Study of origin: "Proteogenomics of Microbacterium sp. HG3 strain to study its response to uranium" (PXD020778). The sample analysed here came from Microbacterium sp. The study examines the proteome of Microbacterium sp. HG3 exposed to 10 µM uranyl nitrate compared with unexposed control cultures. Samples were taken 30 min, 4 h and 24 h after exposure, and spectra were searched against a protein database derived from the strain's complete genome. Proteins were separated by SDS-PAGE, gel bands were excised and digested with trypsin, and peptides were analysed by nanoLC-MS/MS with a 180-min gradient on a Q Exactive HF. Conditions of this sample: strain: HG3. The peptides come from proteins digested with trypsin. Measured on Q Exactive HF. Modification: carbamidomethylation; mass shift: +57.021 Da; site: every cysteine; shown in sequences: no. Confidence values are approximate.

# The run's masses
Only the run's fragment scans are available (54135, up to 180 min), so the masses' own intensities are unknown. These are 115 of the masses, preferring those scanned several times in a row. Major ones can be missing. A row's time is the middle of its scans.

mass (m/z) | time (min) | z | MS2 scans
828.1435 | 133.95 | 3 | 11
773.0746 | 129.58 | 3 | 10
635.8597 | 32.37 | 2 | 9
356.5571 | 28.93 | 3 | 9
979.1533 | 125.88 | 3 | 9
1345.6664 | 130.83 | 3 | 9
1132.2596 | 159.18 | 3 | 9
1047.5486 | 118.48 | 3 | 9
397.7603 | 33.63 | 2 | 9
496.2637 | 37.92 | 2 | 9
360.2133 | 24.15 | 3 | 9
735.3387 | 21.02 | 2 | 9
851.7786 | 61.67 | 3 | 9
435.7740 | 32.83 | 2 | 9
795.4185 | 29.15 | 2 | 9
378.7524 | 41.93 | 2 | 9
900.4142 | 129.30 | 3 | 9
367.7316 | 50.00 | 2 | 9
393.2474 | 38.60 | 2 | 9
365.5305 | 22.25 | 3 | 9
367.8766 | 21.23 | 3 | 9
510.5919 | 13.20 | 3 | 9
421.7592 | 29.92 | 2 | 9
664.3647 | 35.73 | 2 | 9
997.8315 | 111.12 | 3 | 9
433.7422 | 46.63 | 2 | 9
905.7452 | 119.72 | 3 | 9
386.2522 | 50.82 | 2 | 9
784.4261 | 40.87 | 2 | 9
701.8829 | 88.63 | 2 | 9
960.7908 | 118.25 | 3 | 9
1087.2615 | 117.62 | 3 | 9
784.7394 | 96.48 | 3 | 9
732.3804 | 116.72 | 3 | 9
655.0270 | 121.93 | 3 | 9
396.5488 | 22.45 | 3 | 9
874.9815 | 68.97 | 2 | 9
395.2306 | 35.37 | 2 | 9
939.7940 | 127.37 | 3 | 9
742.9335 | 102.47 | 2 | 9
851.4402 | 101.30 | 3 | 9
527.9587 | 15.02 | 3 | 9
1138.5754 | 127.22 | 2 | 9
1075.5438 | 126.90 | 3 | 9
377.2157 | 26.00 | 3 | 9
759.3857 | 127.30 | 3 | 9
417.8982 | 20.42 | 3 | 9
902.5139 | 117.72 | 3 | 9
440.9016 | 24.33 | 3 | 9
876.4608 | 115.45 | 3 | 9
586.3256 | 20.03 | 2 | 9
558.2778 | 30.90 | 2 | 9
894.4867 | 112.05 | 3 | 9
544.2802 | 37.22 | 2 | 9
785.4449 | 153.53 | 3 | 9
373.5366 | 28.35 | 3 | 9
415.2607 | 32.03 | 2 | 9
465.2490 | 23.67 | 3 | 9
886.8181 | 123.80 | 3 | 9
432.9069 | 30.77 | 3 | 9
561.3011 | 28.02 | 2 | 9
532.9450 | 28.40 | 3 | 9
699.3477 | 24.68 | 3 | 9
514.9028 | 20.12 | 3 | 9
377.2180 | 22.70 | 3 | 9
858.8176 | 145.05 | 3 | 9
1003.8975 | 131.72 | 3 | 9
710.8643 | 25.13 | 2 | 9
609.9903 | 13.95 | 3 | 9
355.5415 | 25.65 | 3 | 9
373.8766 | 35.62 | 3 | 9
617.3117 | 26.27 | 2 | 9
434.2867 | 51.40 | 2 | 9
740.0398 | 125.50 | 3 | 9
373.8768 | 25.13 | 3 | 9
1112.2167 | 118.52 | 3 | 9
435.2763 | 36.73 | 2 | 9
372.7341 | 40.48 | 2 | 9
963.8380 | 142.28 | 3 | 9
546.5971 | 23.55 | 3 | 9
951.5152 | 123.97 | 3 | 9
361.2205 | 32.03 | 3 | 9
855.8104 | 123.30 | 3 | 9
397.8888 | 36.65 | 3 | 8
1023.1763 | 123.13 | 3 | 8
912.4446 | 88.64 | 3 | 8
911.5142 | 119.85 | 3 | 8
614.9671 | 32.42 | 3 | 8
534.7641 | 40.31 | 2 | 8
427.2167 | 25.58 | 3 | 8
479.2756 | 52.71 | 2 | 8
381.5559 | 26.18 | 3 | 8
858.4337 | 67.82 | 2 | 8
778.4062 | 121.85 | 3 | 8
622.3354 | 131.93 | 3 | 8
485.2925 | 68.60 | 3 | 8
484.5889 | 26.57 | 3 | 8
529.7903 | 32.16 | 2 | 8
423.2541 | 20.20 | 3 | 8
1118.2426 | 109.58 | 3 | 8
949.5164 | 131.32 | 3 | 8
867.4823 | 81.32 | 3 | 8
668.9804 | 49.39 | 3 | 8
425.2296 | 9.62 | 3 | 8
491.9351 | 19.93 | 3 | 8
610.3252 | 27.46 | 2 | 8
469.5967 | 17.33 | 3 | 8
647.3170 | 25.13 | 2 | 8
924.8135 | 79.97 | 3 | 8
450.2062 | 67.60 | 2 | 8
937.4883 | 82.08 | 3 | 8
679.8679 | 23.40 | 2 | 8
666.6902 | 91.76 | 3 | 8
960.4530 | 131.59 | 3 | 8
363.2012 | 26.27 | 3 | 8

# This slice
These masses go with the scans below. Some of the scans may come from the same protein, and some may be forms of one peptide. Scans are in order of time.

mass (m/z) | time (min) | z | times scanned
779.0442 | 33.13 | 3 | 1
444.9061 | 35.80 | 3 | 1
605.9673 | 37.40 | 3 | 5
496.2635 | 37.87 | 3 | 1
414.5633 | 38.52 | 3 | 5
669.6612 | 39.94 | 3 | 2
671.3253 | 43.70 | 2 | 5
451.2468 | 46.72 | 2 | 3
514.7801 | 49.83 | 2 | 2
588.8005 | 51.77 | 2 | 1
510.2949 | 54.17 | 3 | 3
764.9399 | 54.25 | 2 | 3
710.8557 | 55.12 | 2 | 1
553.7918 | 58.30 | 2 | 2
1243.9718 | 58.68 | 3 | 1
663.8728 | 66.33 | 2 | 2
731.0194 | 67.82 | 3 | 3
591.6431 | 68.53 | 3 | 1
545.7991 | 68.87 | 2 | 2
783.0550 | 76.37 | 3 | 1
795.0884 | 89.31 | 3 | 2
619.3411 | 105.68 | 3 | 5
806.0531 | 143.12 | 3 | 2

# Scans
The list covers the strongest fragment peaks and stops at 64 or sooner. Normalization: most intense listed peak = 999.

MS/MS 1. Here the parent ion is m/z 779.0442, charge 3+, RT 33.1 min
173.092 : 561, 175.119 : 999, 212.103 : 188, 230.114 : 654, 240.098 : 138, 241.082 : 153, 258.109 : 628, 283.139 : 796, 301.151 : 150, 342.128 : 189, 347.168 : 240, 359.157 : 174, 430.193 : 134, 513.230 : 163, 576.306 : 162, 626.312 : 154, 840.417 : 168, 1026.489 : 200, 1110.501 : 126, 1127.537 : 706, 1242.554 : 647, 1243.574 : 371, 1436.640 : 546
Shortlist: {"ATQETIAALGHDTGEYTTKGDR": 0.99}
Identified fragments: 173.09 -> b2 | 175.12 -> y1 | 212.10 -> int(TQ-H2O) | 230.11 -> int(TQ) | 240.10 -> int(QE-H2O) | 258.11 -> int(QE) | 283.14 -> b3-H2O | 301.15 -> b3 | 347.17 -> y3 | 359.16 -> int(TQE) | 430.19 -> b4 | 513.23 -> b5-H2O | 576.31 -> y5 | 626.31 -> b6-H2O | 840.42 -> y7 | 1026.49 -> y9 | 1110.50 -> y10-NH3 | 1127.54 -> y10 | 1242.55 -> y11 | 1436.64 -> y13

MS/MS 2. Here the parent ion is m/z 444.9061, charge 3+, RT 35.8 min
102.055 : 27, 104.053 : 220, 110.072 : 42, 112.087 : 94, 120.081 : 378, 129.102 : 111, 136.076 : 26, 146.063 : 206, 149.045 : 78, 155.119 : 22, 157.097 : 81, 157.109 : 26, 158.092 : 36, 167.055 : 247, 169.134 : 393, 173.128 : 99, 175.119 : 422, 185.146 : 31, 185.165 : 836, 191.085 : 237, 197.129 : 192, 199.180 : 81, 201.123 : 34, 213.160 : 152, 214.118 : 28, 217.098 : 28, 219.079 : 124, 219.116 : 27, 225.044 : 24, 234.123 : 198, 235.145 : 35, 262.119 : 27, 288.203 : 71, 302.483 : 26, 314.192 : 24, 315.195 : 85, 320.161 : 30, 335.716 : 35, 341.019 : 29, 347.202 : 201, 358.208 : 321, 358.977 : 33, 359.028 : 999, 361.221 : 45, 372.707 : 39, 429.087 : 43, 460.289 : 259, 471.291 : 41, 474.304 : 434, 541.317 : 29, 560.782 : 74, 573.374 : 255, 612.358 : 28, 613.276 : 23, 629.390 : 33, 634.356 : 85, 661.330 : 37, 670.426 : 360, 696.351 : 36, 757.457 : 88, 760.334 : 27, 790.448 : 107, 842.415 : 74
Shortlist: {"LVNFDDANLRR": 0.90}
Identified fragments: 112.09 -> imm R-NH3 | 120.08 -> imm F | 157.11 -> y1-H2O | 158.09 -> y1-NH3 | 175.12 -> y1 | 185.17 -> a2 | 213.16 -> b2 | 314.19 -> y2-NH3 | 315.20 -> y5++ | 372.71 -> y6++ | 541.32 -> y4-NH3 | 560.78 -> y9++ | 612.36 -> y5-NH3 | 629.39 -> y5 | 842.42 -> y7-NH3
Likely also present: MSPVLSVR, charge 2, m/z 444.75; its peaks: 219.08 -> b2 | 361.22 -> y3 | 474.30 -> y4 | 573.37 -> y5 | 670.43 -> y6 | 757.46 -> y7

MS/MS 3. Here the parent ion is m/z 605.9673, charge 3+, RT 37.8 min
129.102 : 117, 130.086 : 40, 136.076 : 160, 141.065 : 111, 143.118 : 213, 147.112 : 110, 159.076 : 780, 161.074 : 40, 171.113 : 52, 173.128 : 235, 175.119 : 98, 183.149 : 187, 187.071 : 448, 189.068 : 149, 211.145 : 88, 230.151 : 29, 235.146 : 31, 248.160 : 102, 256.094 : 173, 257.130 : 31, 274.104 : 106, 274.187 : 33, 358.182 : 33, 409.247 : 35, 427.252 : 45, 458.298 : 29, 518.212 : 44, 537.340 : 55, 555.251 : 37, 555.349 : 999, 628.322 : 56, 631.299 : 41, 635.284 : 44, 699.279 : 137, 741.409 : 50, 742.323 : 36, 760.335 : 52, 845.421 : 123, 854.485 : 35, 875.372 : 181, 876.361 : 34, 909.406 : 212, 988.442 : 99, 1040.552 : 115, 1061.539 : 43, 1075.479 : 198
Shortlist: {"DASLDELGHHADPPLTK": 0.90}
Identified fragments: 129.10 -> y1-H2O | 130.09 -> y1-NH3 | 143.12 -> int(LG-CO) | 147.11 -> y1 | 159.08 -> a2 | 171.11 -> int(LG) | 183.15 -> int(PL-CO) | 187.07 -> b2 | 211.15 -> int(PL) | 230.15 -> y2-H2O | 248.16 -> y2 | 256.09 -> b3-H2O | 274.10 -> b3 | 409.25 -> int(PPLT) | 458.30 -> y4 | 537.34 -> y5-H2O | 555.35 -> y5 | 741.41 -> y7 | 1075.48 -> b10

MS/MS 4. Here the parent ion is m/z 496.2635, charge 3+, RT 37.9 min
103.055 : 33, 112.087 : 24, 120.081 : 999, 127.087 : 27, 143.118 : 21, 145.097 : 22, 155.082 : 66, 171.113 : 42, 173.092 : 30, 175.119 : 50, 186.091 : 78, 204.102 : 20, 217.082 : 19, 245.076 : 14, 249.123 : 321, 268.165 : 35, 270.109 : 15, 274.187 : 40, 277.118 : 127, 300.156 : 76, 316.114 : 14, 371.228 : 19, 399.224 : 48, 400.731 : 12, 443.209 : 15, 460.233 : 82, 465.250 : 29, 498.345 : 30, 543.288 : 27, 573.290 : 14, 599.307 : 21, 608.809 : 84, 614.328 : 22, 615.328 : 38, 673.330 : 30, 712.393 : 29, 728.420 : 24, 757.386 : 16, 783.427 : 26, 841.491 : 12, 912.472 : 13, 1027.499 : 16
Shortlist: {"VAVEAELDSDVLAR": 0.90}
Identified fragments: 112.09 -> imm R-NH3 | 143.12 -> a2 | 171.11 -> b2 | 175.12 -> y1 | 371.23 -> a4 | 399.22 -> b4 | 599.31 -> b6 | 712.39 -> b7 | 757.39 -> y7-H2O

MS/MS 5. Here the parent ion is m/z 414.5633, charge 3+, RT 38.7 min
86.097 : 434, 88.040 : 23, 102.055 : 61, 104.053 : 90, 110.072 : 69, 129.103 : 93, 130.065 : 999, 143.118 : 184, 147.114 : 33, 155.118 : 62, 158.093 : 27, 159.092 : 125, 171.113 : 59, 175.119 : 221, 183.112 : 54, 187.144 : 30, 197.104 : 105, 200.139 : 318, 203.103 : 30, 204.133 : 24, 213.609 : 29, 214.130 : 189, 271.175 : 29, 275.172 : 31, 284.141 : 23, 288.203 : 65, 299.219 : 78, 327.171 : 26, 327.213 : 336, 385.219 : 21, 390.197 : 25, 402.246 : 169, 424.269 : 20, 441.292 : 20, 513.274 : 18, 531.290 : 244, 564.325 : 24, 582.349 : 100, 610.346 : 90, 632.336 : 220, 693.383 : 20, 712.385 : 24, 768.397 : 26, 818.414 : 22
Shortlist: {"GRIPWTENLR": 0.99}
Identified fragments: 86.10 -> imm L/I | 102.06 -> imm E | 158.09 -> y1-NH3 | 159.09 -> imm W | 175.12 -> y1 | 197.10 -> b2-NH3 | 214.13 -> b2 | 271.18 -> y2-NH3 | 284.14 -> int(PW) | 288.20 -> y2 | 299.22 -> a3 | 327.21 -> b3 | 385.22 -> y3-NH3 | 402.25 -> y3 | 424.27 -> b4 | 513.27 -> y4-H2O | 531.29 -> y4 | 582.35 -> a5 | 610.35 -> b5 | 632.34 -> y5 | 693.38 -> b6-H2O | 818.41 -> y6

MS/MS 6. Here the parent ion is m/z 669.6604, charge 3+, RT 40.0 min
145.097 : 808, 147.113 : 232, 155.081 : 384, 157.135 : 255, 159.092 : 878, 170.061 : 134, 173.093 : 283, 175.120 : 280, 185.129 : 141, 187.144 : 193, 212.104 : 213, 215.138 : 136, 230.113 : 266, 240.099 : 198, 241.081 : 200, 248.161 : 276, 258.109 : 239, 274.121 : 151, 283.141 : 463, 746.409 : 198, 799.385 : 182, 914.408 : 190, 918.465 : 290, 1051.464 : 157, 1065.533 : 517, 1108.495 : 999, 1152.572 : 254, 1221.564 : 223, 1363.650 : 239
Relative to scan 1, this peptide measures about 328.15 Da lighter. Shared peaks include that scan's b2. Moved by the same mass: scan 1's y5 to 248.16 (y2 here), y10 to 799.39 (y7 here), y11 to 914.41 (y8 here), y13 to 1108.50 (y10 here).
Shortlist: {"ATQETIAALGHDTGEYTTK": 0.99}
Identified fragments: 145.10 -> a2 | 147.11 -> y1 | 155.08 -> b2-H2O | 157.14 -> int(IA-CO) | 173.09 -> b2 | 185.13 -> int(IA) | 187.14 -> int(TI-CO) | 212.10 -> int(TQ-H2O) | 215.14 -> int(TI) | 230.11 -> int(TQ) | 240.10 -> int(QE-H2O) | 248.16 -> y2 | 258.11 -> int(QE) | 283.14 -> b3-H2O | 799.39 -> y7 | 914.41 -> y8 | 1051.46 -> y9 | 1108.50 -> y10 | 1363.65 -> y13

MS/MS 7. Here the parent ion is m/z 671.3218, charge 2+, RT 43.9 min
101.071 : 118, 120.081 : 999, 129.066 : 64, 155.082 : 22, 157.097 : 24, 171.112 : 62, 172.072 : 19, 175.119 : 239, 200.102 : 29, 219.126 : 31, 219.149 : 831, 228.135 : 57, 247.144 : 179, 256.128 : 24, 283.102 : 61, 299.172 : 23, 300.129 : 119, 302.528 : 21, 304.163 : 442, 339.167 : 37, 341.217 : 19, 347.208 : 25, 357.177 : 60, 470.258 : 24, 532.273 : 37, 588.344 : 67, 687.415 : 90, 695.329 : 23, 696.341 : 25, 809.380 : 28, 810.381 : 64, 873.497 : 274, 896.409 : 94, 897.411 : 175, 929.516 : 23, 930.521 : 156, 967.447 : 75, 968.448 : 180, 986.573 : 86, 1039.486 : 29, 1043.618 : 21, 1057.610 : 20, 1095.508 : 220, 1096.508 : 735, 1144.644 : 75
Shortlist: {"FVGAASNYIDER": 0.80, "FVGAASNYLDER": 0.10}
I/L variants: identical fragment masses.
Identified fragments (top candidate): 101.07 -> int(GA-CO) | 120.08 -> imm F | 129.07 -> int(GA) | 157.10 -> int(VG) | 175.12 -> y1 | 200.10 -> int(GAA) | 219.15 -> a2 | 228.14 -> int(VGA) | 247.14 -> b2 | 299.17 -> int(VGAA) | 304.16 -> b3 | 532.27 -> y4 | 809.38 -> y6 | 810.38 -> b8 | 896.41 -> y7 | 967.45 -> y8 | 1095.51 -> y10

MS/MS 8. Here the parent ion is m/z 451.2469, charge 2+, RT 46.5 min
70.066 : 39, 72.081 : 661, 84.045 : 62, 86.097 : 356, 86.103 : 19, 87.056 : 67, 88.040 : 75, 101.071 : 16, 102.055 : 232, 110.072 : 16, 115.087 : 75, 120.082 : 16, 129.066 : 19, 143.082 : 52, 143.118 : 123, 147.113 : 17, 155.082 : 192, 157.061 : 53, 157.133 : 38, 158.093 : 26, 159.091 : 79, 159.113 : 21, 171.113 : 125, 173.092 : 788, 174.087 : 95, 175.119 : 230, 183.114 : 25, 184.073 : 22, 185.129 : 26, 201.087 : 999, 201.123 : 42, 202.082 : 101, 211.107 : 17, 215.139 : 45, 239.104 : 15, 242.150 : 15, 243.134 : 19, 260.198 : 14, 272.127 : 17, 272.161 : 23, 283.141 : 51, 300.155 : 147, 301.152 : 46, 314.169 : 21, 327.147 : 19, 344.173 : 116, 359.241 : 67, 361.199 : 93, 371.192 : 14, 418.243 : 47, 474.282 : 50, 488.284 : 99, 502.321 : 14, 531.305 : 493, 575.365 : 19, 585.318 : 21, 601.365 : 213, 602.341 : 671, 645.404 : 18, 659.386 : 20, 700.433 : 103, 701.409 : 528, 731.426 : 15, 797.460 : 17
Shortlist: {"AEVAGLWR": 0.99}
Identified fragments: 72.08 -> imm V | 84.05 -> imm E-H2O | 86.10 -> imm L/I | 101.07 -> int(AG-CO) | 102.06 -> imm E | 129.07 -> int(AG) | 143.12 -> int(VA-CO) | 158.09 -> y1-NH3 | 159.09 -> imm W | 171.11 -> int(VA) | 173.09 -> a2 | 175.12 -> y1 | 201.09 -> b2 | 242.15 -> int(AGL) | 272.16 -> a3 | 300.16 -> b3 | 344.17 -> y2-NH3 | 361.20 -> y2 | 371.19 -> b4 | 474.28 -> y3 | 531.31 -> y4 | 585.32 -> y5-NH3 | 602.34 -> y5 | 701.41 -> y6
Likely also present: NSVLEALR, charge 2, m/z 451.26; its peaks: 202.08 -> b2 | 301.15 -> b3 | 359.24 -> y3 | 488.28 -> y4 | 601.37 -> y5 | 700.43 -> y6

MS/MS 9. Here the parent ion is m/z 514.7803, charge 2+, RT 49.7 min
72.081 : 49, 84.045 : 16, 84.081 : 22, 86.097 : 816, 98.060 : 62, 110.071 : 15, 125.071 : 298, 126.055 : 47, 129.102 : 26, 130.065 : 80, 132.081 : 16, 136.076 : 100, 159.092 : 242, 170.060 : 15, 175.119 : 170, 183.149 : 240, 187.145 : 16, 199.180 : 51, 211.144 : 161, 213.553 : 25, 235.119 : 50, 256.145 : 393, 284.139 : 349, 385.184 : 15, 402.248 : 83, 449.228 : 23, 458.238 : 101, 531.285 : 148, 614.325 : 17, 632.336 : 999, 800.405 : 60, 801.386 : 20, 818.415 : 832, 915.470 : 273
Relative to scan 5, the neutral mass is about 213.12 Da lighter. Recurring here: scan 5's y1, y3, y4, y5 and y6. Moved by the same mass: scan 5's b4 to 211.14 (b2 here).
Shortlist: {"IPWTENLR": 0.99}
Identified fragments: 84.05 -> imm E-H2O | 86.10 -> imm L/I | 159.09 -> imm W | 175.12 -> y1 | 183.15 -> a2 | 211.14 -> b2 | 256.15 -> int(PW-CO) | 284.14 -> int(PW) | 385.18 -> int(PWT) | 402.25 -> y3 | 449.23 -> y7-H2O++ | 458.24 -> y7++ | 531.29 -> y4 | 614.33 -> y5-H2O | 632.34 -> y5 | 800.41 -> y6-H2O | 801.39 -> y6-NH3 | 818.42 -> y6 | 915.47 -> y7

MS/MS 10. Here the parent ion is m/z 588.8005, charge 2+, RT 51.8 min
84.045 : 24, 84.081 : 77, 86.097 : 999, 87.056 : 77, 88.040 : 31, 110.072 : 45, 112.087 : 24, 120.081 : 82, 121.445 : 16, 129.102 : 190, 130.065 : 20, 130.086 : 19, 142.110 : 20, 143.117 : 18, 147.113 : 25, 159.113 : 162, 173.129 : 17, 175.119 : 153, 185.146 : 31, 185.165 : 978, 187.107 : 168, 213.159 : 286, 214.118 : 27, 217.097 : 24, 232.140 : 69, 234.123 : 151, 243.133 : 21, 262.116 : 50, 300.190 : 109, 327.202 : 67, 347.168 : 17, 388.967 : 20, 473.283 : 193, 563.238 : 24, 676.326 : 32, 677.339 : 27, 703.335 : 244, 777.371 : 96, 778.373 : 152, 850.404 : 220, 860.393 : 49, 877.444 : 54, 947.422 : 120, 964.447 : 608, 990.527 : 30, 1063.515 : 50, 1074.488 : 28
Relative to scan 2, the neutral mass is about 156.11 Da lighter. Shared peaks include that scan's b2 and y1. Moved by the same mass: that scan's y5 to 473.28 (y4 here).
Shortlist: {"LVNFDDANLR": 0.90}
Identified fragments: 86.10 -> imm L/I | 87.06 -> imm N | 88.04 -> imm D | 112.09 -> imm R-NH3 | 120.08 -> imm F | 175.12 -> y1 | 185.17 -> a2 | 213.16 -> b2 | 214.12 -> int(VN) | 234.12 -> int(NF-CO) | 262.12 -> int(NF) | 327.20 -> b3 | 473.28 -> y4 | 703.34 -> y6 | 850.40 -> y7 | 947.42 -> y8-NH3 | 964.45 -> y8 | 1063.52 -> y9

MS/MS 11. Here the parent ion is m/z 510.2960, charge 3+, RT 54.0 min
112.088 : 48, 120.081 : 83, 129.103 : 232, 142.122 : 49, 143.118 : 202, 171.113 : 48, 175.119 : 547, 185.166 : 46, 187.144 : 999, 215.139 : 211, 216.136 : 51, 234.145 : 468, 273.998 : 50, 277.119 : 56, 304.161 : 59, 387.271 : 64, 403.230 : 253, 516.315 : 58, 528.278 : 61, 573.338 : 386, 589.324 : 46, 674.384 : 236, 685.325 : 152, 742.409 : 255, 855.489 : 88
Shortlist: {"TIIREELTGIVER": 0.99}
Identified fragments: 112.09 -> imm R-NH3 | 143.12 -> int(GI-CO) | 171.11 -> int(GI) | 175.12 -> y1 | 187.14 -> a2 | 215.14 -> b2 | 304.16 -> y2 | 403.23 -> y3 | 516.32 -> y4 | 528.28 -> int(IREE) | 573.34 -> y5 | 674.38 -> y6 | 742.41 -> b6 | 855.49 -> b7

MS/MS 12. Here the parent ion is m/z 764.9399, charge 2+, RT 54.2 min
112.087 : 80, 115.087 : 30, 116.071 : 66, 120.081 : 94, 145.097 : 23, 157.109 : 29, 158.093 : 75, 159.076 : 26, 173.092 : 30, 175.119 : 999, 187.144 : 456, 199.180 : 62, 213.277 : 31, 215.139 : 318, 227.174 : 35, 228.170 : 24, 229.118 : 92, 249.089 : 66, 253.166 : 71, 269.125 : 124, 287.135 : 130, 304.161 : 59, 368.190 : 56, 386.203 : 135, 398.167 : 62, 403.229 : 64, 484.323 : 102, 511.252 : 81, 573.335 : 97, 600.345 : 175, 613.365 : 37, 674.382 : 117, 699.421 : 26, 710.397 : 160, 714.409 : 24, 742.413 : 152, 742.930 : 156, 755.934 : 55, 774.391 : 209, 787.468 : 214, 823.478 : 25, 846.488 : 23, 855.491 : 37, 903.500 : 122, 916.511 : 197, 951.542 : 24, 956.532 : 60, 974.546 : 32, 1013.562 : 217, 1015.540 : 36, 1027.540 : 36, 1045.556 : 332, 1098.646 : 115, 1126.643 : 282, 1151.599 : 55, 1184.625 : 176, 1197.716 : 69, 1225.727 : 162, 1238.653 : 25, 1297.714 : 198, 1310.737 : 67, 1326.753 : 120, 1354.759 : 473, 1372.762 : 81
Same neutral mass as scan 11, at another charge and at about the same time. The peaks in common include that scan's b2, b6, b7, y1, y2, y3, y5 and y6.
Shortlist: {"TIIREELTGIVER": 0.99}
Identified fragments: 112.09 -> imm R-NH3 | 157.11 -> y1-H2O | 158.09 -> y1-NH3 | 159.08 -> int(TG) | 175.12 -> y1 | 187.14 -> a2 | 199.18 -> int(II-CO) | 215.14 -> b2 | 227.17 -> int(II) | 229.12 -> int(VE) | 287.14 -> y2-NH3 | 304.16 -> y2 | 386.20 -> y3-NH3 | 403.23 -> y3 | 484.32 -> b4 | 573.34 -> y5 | 613.37 -> b5 | 674.38 -> y6 | 714.41 -> y12++ | 742.41 -> b6 | 755.93 -> parent-H2O++ | 787.47 -> y7 | 855.49 -> b7 | 916.51 -> y8 | 956.53 -> b8 | 1013.56 -> b9 | 1027.54 -> y9-H2O | 1045.56 -> y9 | 1098.65 -> a10 | 1126.64 -> b10 | 1184.63 -> y10-NH3 | 1197.72 -> a11 | 1225.73 -> b11 | 1297.71 -> y11-NH3 | 1354.76 -> b12

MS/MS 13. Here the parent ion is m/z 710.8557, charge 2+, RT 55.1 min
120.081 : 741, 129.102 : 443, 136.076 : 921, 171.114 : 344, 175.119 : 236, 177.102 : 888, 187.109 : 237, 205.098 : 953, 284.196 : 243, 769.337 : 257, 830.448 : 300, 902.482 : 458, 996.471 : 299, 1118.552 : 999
Shortlist: {"GFVSEADAVELQR": 0.90}
Identified fragments: 120.08 -> imm F | 171.11 -> int(AV) | 175.12 -> y1 | 177.10 -> a2 | 187.11 -> int(VS) | 205.10 -> b2 | 830.45 -> y7 | 1118.55 -> b11

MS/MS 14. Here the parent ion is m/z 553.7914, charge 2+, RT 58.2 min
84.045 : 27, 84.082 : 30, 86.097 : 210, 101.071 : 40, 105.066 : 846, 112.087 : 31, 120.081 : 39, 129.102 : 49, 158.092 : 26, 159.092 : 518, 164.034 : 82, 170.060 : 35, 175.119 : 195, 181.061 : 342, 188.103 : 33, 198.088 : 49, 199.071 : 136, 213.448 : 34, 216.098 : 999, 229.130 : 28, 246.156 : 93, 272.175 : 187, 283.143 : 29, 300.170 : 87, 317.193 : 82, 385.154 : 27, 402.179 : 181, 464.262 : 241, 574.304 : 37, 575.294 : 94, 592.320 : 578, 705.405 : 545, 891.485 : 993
Shortlist: {"SQWIQFAAR": 0.99}
Identified fragments: 84.05 -> imm Q-NH3 | 86.10 -> imm L/I | 101.07 -> imm Q | 112.09 -> imm R-NH3 | 120.08 -> imm F | 158.09 -> y1-NH3 | 159.09 -> imm W | 175.12 -> y1 | 188.10 -> a2 | 198.09 -> b2-H2O | 199.07 -> b2-NH3 | 216.10 -> b2 | 229.13 -> y2-NH3 | 246.16 -> y2 | 300.17 -> y3-NH3 | 317.19 -> y3 | 385.15 -> b3-NH3 | 402.18 -> b3 | 464.26 -> y4 | 575.29 -> y5-NH3 | 592.32 -> y5 | 705.41 -> y6 | 891.49 -> y7

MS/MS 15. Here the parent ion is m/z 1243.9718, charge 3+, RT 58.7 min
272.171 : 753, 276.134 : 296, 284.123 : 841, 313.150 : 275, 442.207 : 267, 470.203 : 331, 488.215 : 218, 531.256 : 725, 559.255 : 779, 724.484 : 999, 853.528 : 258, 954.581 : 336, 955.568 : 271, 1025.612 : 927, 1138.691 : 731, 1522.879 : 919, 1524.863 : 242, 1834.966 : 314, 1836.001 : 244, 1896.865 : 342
Shortlist: {"AGFPDAPLTVDETHVDETPNTPSTVIATEPVKKPR": 0.90}
Identified fragments: 272.17 -> y2 | 276.13 -> b3 | 284.12 -> int(PDA) | 313.15 -> int(TPN) | 470.20 -> b5-H2O | 488.22 -> b5 | 531.26 -> a6 | 559.26 -> b6 | 724.48 -> y6 | 853.53 -> y7 | 954.58 -> y8 | 1025.61 -> y9 | 1138.69 -> y10 | 1522.88 -> y14

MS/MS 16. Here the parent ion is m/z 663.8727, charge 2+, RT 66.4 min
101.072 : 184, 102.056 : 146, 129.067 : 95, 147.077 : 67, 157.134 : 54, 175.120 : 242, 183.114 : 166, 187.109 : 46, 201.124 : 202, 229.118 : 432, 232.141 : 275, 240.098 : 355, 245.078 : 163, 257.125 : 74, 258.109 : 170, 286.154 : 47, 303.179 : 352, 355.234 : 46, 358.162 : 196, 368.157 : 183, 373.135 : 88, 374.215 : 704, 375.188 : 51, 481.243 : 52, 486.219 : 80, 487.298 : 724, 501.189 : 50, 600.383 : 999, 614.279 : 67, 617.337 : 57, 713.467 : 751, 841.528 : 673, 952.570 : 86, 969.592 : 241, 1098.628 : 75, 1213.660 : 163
Shortlist: {"LDEQQLLLAAGR": 0.99}
Identified fragments: 101.07 -> imm Q | 102.06 -> imm E | 129.07 -> int(AG) | 175.12 -> y1 | 201.12 -> a2 | 229.12 -> b2 | 232.14 -> y2 | 240.10 -> int(EQ-H2O) | 245.08 -> int(DE) | 257.13 -> int(QQ) | 258.11 -> int(EQ) | 286.15 -> y3-NH3 | 303.18 -> y3 | 355.23 -> int(QLL) | 358.16 -> b3 | 373.14 -> int(DEQ) | 374.22 -> y4 | 486.22 -> b4 | 487.30 -> y5 | 600.38 -> y6 | 614.28 -> b5 | 713.47 -> y7 | 841.53 -> y8 | 952.57 -> y9-NH3 | 969.59 -> y9 | 1098.63 -> y10 | 1213.66 -> y11

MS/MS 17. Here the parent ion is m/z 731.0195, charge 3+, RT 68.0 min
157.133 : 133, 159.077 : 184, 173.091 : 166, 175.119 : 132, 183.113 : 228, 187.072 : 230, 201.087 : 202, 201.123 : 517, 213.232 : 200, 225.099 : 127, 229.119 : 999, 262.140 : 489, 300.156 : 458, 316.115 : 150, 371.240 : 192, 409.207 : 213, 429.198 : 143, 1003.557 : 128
Shortlist: {"LDAELGETDEDDRPILFDK": 0.90}
Identified fragments: 159.08 -> int(DA-CO) | 173.09 -> int(AE-CO) | 187.07 -> int(DA) | 201.09 -> int(AE) | 201.12 -> a2 | 229.12 -> b2 | 262.14 -> y2 | 300.16 -> b3 | 316.12 -> int(DAE) | 409.21 -> y3 | 429.20 -> b4 | 1003.56 -> y8

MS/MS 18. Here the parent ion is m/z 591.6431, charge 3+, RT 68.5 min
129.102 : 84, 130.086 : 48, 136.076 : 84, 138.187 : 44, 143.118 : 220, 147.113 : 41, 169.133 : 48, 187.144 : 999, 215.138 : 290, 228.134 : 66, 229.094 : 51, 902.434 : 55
Shortlist: {"TLCGTGDAYTSGSKLLK isolated at M+1": 0.30}
Identified fragments: 129.10 -> y1-H2O | 130.09 -> y1-NH3 | 136.08 -> imm Y | 147.11 -> y1 | 187.14 -> y3++ | 215.14 -> b2

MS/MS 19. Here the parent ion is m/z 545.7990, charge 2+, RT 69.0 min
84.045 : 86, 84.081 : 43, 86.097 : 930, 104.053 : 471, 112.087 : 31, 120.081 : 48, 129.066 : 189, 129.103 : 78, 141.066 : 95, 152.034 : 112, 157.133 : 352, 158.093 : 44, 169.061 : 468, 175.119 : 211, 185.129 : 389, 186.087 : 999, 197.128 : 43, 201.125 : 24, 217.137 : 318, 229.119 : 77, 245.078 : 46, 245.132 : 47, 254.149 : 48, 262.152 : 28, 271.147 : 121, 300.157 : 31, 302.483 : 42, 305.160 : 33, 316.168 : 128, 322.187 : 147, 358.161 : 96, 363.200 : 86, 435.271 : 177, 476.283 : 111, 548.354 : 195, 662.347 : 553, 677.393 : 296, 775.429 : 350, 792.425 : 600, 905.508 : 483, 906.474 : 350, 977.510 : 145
Shortlist: {"LAMIDALTSR": 0.99}
Identified fragments: 86.10 -> imm L/I | 104.05 -> imm M | 112.09 -> imm R-NH3 | 157.13 -> a2 | 158.09 -> y1-NH3 | 175.12 -> y1 | 185.13 -> b2 | 201.13 -> int(ID-CO) | 217.14 -> int(MI-CO) | 229.12 -> int(ID) | 245.13 -> int(MI) | 262.15 -> y2 | 300.16 -> int(IDA) | 316.17 -> b3 | 363.20 -> y3 | 476.28 -> y4 | 662.35 -> y6 | 775.43 -> y7 | 906.47 -> y8 | 977.51 -> y9
Likely also present: GQIDEIIFR, charge 2, m/z 545.80; its peaks: 186.09 -> b2 | 322.19 -> y2 | 435.27 -> y3 | 548.35 -> y4 | 792.43 -> y6 | 905.51 -> y7

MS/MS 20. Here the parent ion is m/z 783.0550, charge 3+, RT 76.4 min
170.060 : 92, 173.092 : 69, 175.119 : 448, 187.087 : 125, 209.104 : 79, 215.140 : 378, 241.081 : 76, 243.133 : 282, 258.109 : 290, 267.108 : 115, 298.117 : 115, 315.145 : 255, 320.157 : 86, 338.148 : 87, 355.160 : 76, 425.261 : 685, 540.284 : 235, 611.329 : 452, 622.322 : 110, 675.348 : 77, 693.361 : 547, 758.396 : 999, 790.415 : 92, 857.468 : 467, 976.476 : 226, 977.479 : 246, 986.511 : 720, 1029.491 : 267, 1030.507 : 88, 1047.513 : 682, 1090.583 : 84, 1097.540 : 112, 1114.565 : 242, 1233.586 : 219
Shortlist: {"ELIEHAPEGAWQEVFADHLR": 0.99}
Identified fragments: 175.12 -> y1 | 209.10 -> int(HA) | 215.14 -> a2 | 243.13 -> b2 | 258.11 -> int(QE) | 267.11 -> int(EH) | 315.15 -> int(WQ) | 338.15 -> int(EHA) | 355.16 -> int(APEG) | 425.26 -> y3 | 540.28 -> y4 | 611.33 -> y5 | 622.32 -> b5 | 675.35 -> b6-H2O | 693.36 -> b6 | 758.40 -> y6 | 790.42 -> b7 | 857.47 -> y7 | 976.48 -> b9 | 977.48 -> b9 isotope | 986.51 -> y8 | 1029.49 -> b10-H2O | 1047.51 -> b10 | 1097.54 -> y9-NH3 | 1114.57 -> y9 | 1233.59 -> b11

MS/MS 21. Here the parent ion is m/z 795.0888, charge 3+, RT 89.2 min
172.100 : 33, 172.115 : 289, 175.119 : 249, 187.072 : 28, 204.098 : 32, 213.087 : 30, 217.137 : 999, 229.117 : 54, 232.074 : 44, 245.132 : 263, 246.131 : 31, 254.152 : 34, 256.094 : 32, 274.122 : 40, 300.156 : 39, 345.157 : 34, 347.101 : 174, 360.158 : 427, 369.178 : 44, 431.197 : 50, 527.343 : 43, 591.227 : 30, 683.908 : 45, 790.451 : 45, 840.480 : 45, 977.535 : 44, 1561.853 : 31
Shortlist: {"MLDACLTPDLAAEITLQPVRR": 0.90}
Identified fragments: 175.12 -> y1 | 187.07 -> int(DA) | 213.09 -> int(PD) | 217.14 -> a2 | 229.12 -> int(LD) | 232.07 -> int(AC) | 245.13 -> b2 | 274.12 -> int(CL) | 300.16 -> int(LDA) | 345.16 -> int(ACL) | 347.10 -> int(DAC) | 360.16 -> b3 | 431.20 -> b4 | 527.34 -> y4 | 591.23 -> b5 | 683.91 -> y12++ | 840.48 -> y15++

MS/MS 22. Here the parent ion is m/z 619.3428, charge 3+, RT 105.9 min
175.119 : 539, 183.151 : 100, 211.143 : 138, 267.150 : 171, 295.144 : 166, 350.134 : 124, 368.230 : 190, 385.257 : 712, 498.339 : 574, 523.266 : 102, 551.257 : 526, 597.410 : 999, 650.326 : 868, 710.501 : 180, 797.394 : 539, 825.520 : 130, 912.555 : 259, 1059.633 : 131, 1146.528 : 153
Shortlist: {"HGVDAAVFFSDIVIPLR": 0.99}
Identified fragments: 175.12 -> y1 | 183.15 -> int(IP-CO) | 211.14 -> int(IP) | 267.15 -> int(FF-CO) | 295.14 -> int(FF) | 350.13 -> int(FSD) | 368.23 -> y3-NH3 | 385.26 -> y3 | 498.34 -> y4 | 523.27 -> a6 | 551.26 -> b6 | 597.41 -> y5 | 650.33 -> b7 | 710.50 -> y6 | 797.39 -> b8 | 825.52 -> y7 | 912.56 -> y8 | 1059.63 -> y9 | 1146.53 -> b11

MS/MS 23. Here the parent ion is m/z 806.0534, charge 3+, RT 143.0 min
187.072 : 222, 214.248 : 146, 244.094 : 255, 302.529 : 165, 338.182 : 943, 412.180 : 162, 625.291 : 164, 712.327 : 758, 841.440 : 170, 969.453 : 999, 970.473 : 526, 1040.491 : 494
Shortlist: {"DAGASVVQLFDSWAGSLSTADYR": 0.90}
Identified fragments: 187.07 -> b2 | 244.09 -> b3 | 338.18 -> y2 | 625.29 -> y5 | 712.33 -> y6 | 841.44 -> b9 | 969.45 -> y9 | 1040.49 -> y10

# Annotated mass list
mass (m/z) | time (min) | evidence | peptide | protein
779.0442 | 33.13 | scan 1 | ATQETIAALGHDTGEYTTKGDR | flgN
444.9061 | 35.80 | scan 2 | LVNFDDANLRR | whiA
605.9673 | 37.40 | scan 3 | DASLDELGHHADPPLTK | whiA
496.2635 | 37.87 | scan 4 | VAVEAELDSDVLAR | a variant or close relative of whiA
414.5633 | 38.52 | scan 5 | GRIPWTENLR | Cytochrome bc1 complex cytochrome b subunit (A0AAD3X5L8)
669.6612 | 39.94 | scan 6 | ATQETIAALGHDTGEYTTK | flgN
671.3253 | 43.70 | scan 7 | FVGAASNYIDER (I or L uncertain) | Cytochrome bc1 complex cytochrome b subunit (A0AAD3X5L8)
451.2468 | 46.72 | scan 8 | AEVAGLWR | whiA
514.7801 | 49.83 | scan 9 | IPWTENLR | Cytochrome bc1 complex cytochrome b subunit (A0AAD3X5L8)
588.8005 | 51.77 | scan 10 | LVNFDDANLR | whiA
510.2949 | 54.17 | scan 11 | TIIREELTGIVER | -
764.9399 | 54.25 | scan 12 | TIIREELTGIVER | -
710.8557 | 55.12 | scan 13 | GFVSEADAVELQR | -
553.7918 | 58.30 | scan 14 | SQWIQFAAR | flgN
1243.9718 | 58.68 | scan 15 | AGFPDAPLTVDETHVDETPNTPSTVIATEPVKKPR | Cytochrome bc1 complex cytochrome b subunit (A0AAD3X5L8)
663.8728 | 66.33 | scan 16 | LDEQQLLLAAGR | flgN
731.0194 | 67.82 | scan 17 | LDAELGETDEDDRPILFDK | -
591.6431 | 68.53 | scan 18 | TLCGTGDAYTSGSKLLK isolated at M+1 (only a guess) | -
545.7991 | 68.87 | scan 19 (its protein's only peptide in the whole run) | LAMIDALTSR | HesA/MoeB/ThiF family protein (A0AAD3X0I7) (rests on one peptide)
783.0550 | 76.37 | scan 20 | ELIEHAPEGAWQEVFADHLR | flgN
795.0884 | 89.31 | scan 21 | MLDACLTPDLAAEITLQPVRR | hemE
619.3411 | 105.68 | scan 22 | HGVDAAVFFSDIVIPLR | hemE
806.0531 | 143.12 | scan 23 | DAGASVVQLFDSWAGSLSTADYR | hemE

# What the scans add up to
- Scans 1, 6, 14, 16 and 20: 5 peptides of Flagellar export chaperone FlgN (flgN, A0AAJ5VCZ5, Microbacterium maritypicum). These scans cover residues 24-44, 81-100 and 126-147 of its 160 residues.
- Scans 2, 3, 4, 8 and 10: 5 peptides of Probable cell division protein WhiA (whiA, A0AAJ5VDP6, Microbacterium maritypicum) or of its close relatives.
- Scans 5, 7, 9 and 15: 4 peptides of Cytochrome bc1 complex cytochrome b subunit (F6W70_10200, A0AAD3X5L8, Microbacterium maritypicum). These scans cover residues 21-32, 504-513 and 562-596 of its 603 residues.
- Scans 21, 22 and 23: 3 peptides of Uroporphyrinogen decarboxylase (hemE, A0ACD4B4V2, Microbacterium maritypicum). These scans cover residues 44-81 and 196-218 of its 340 residues.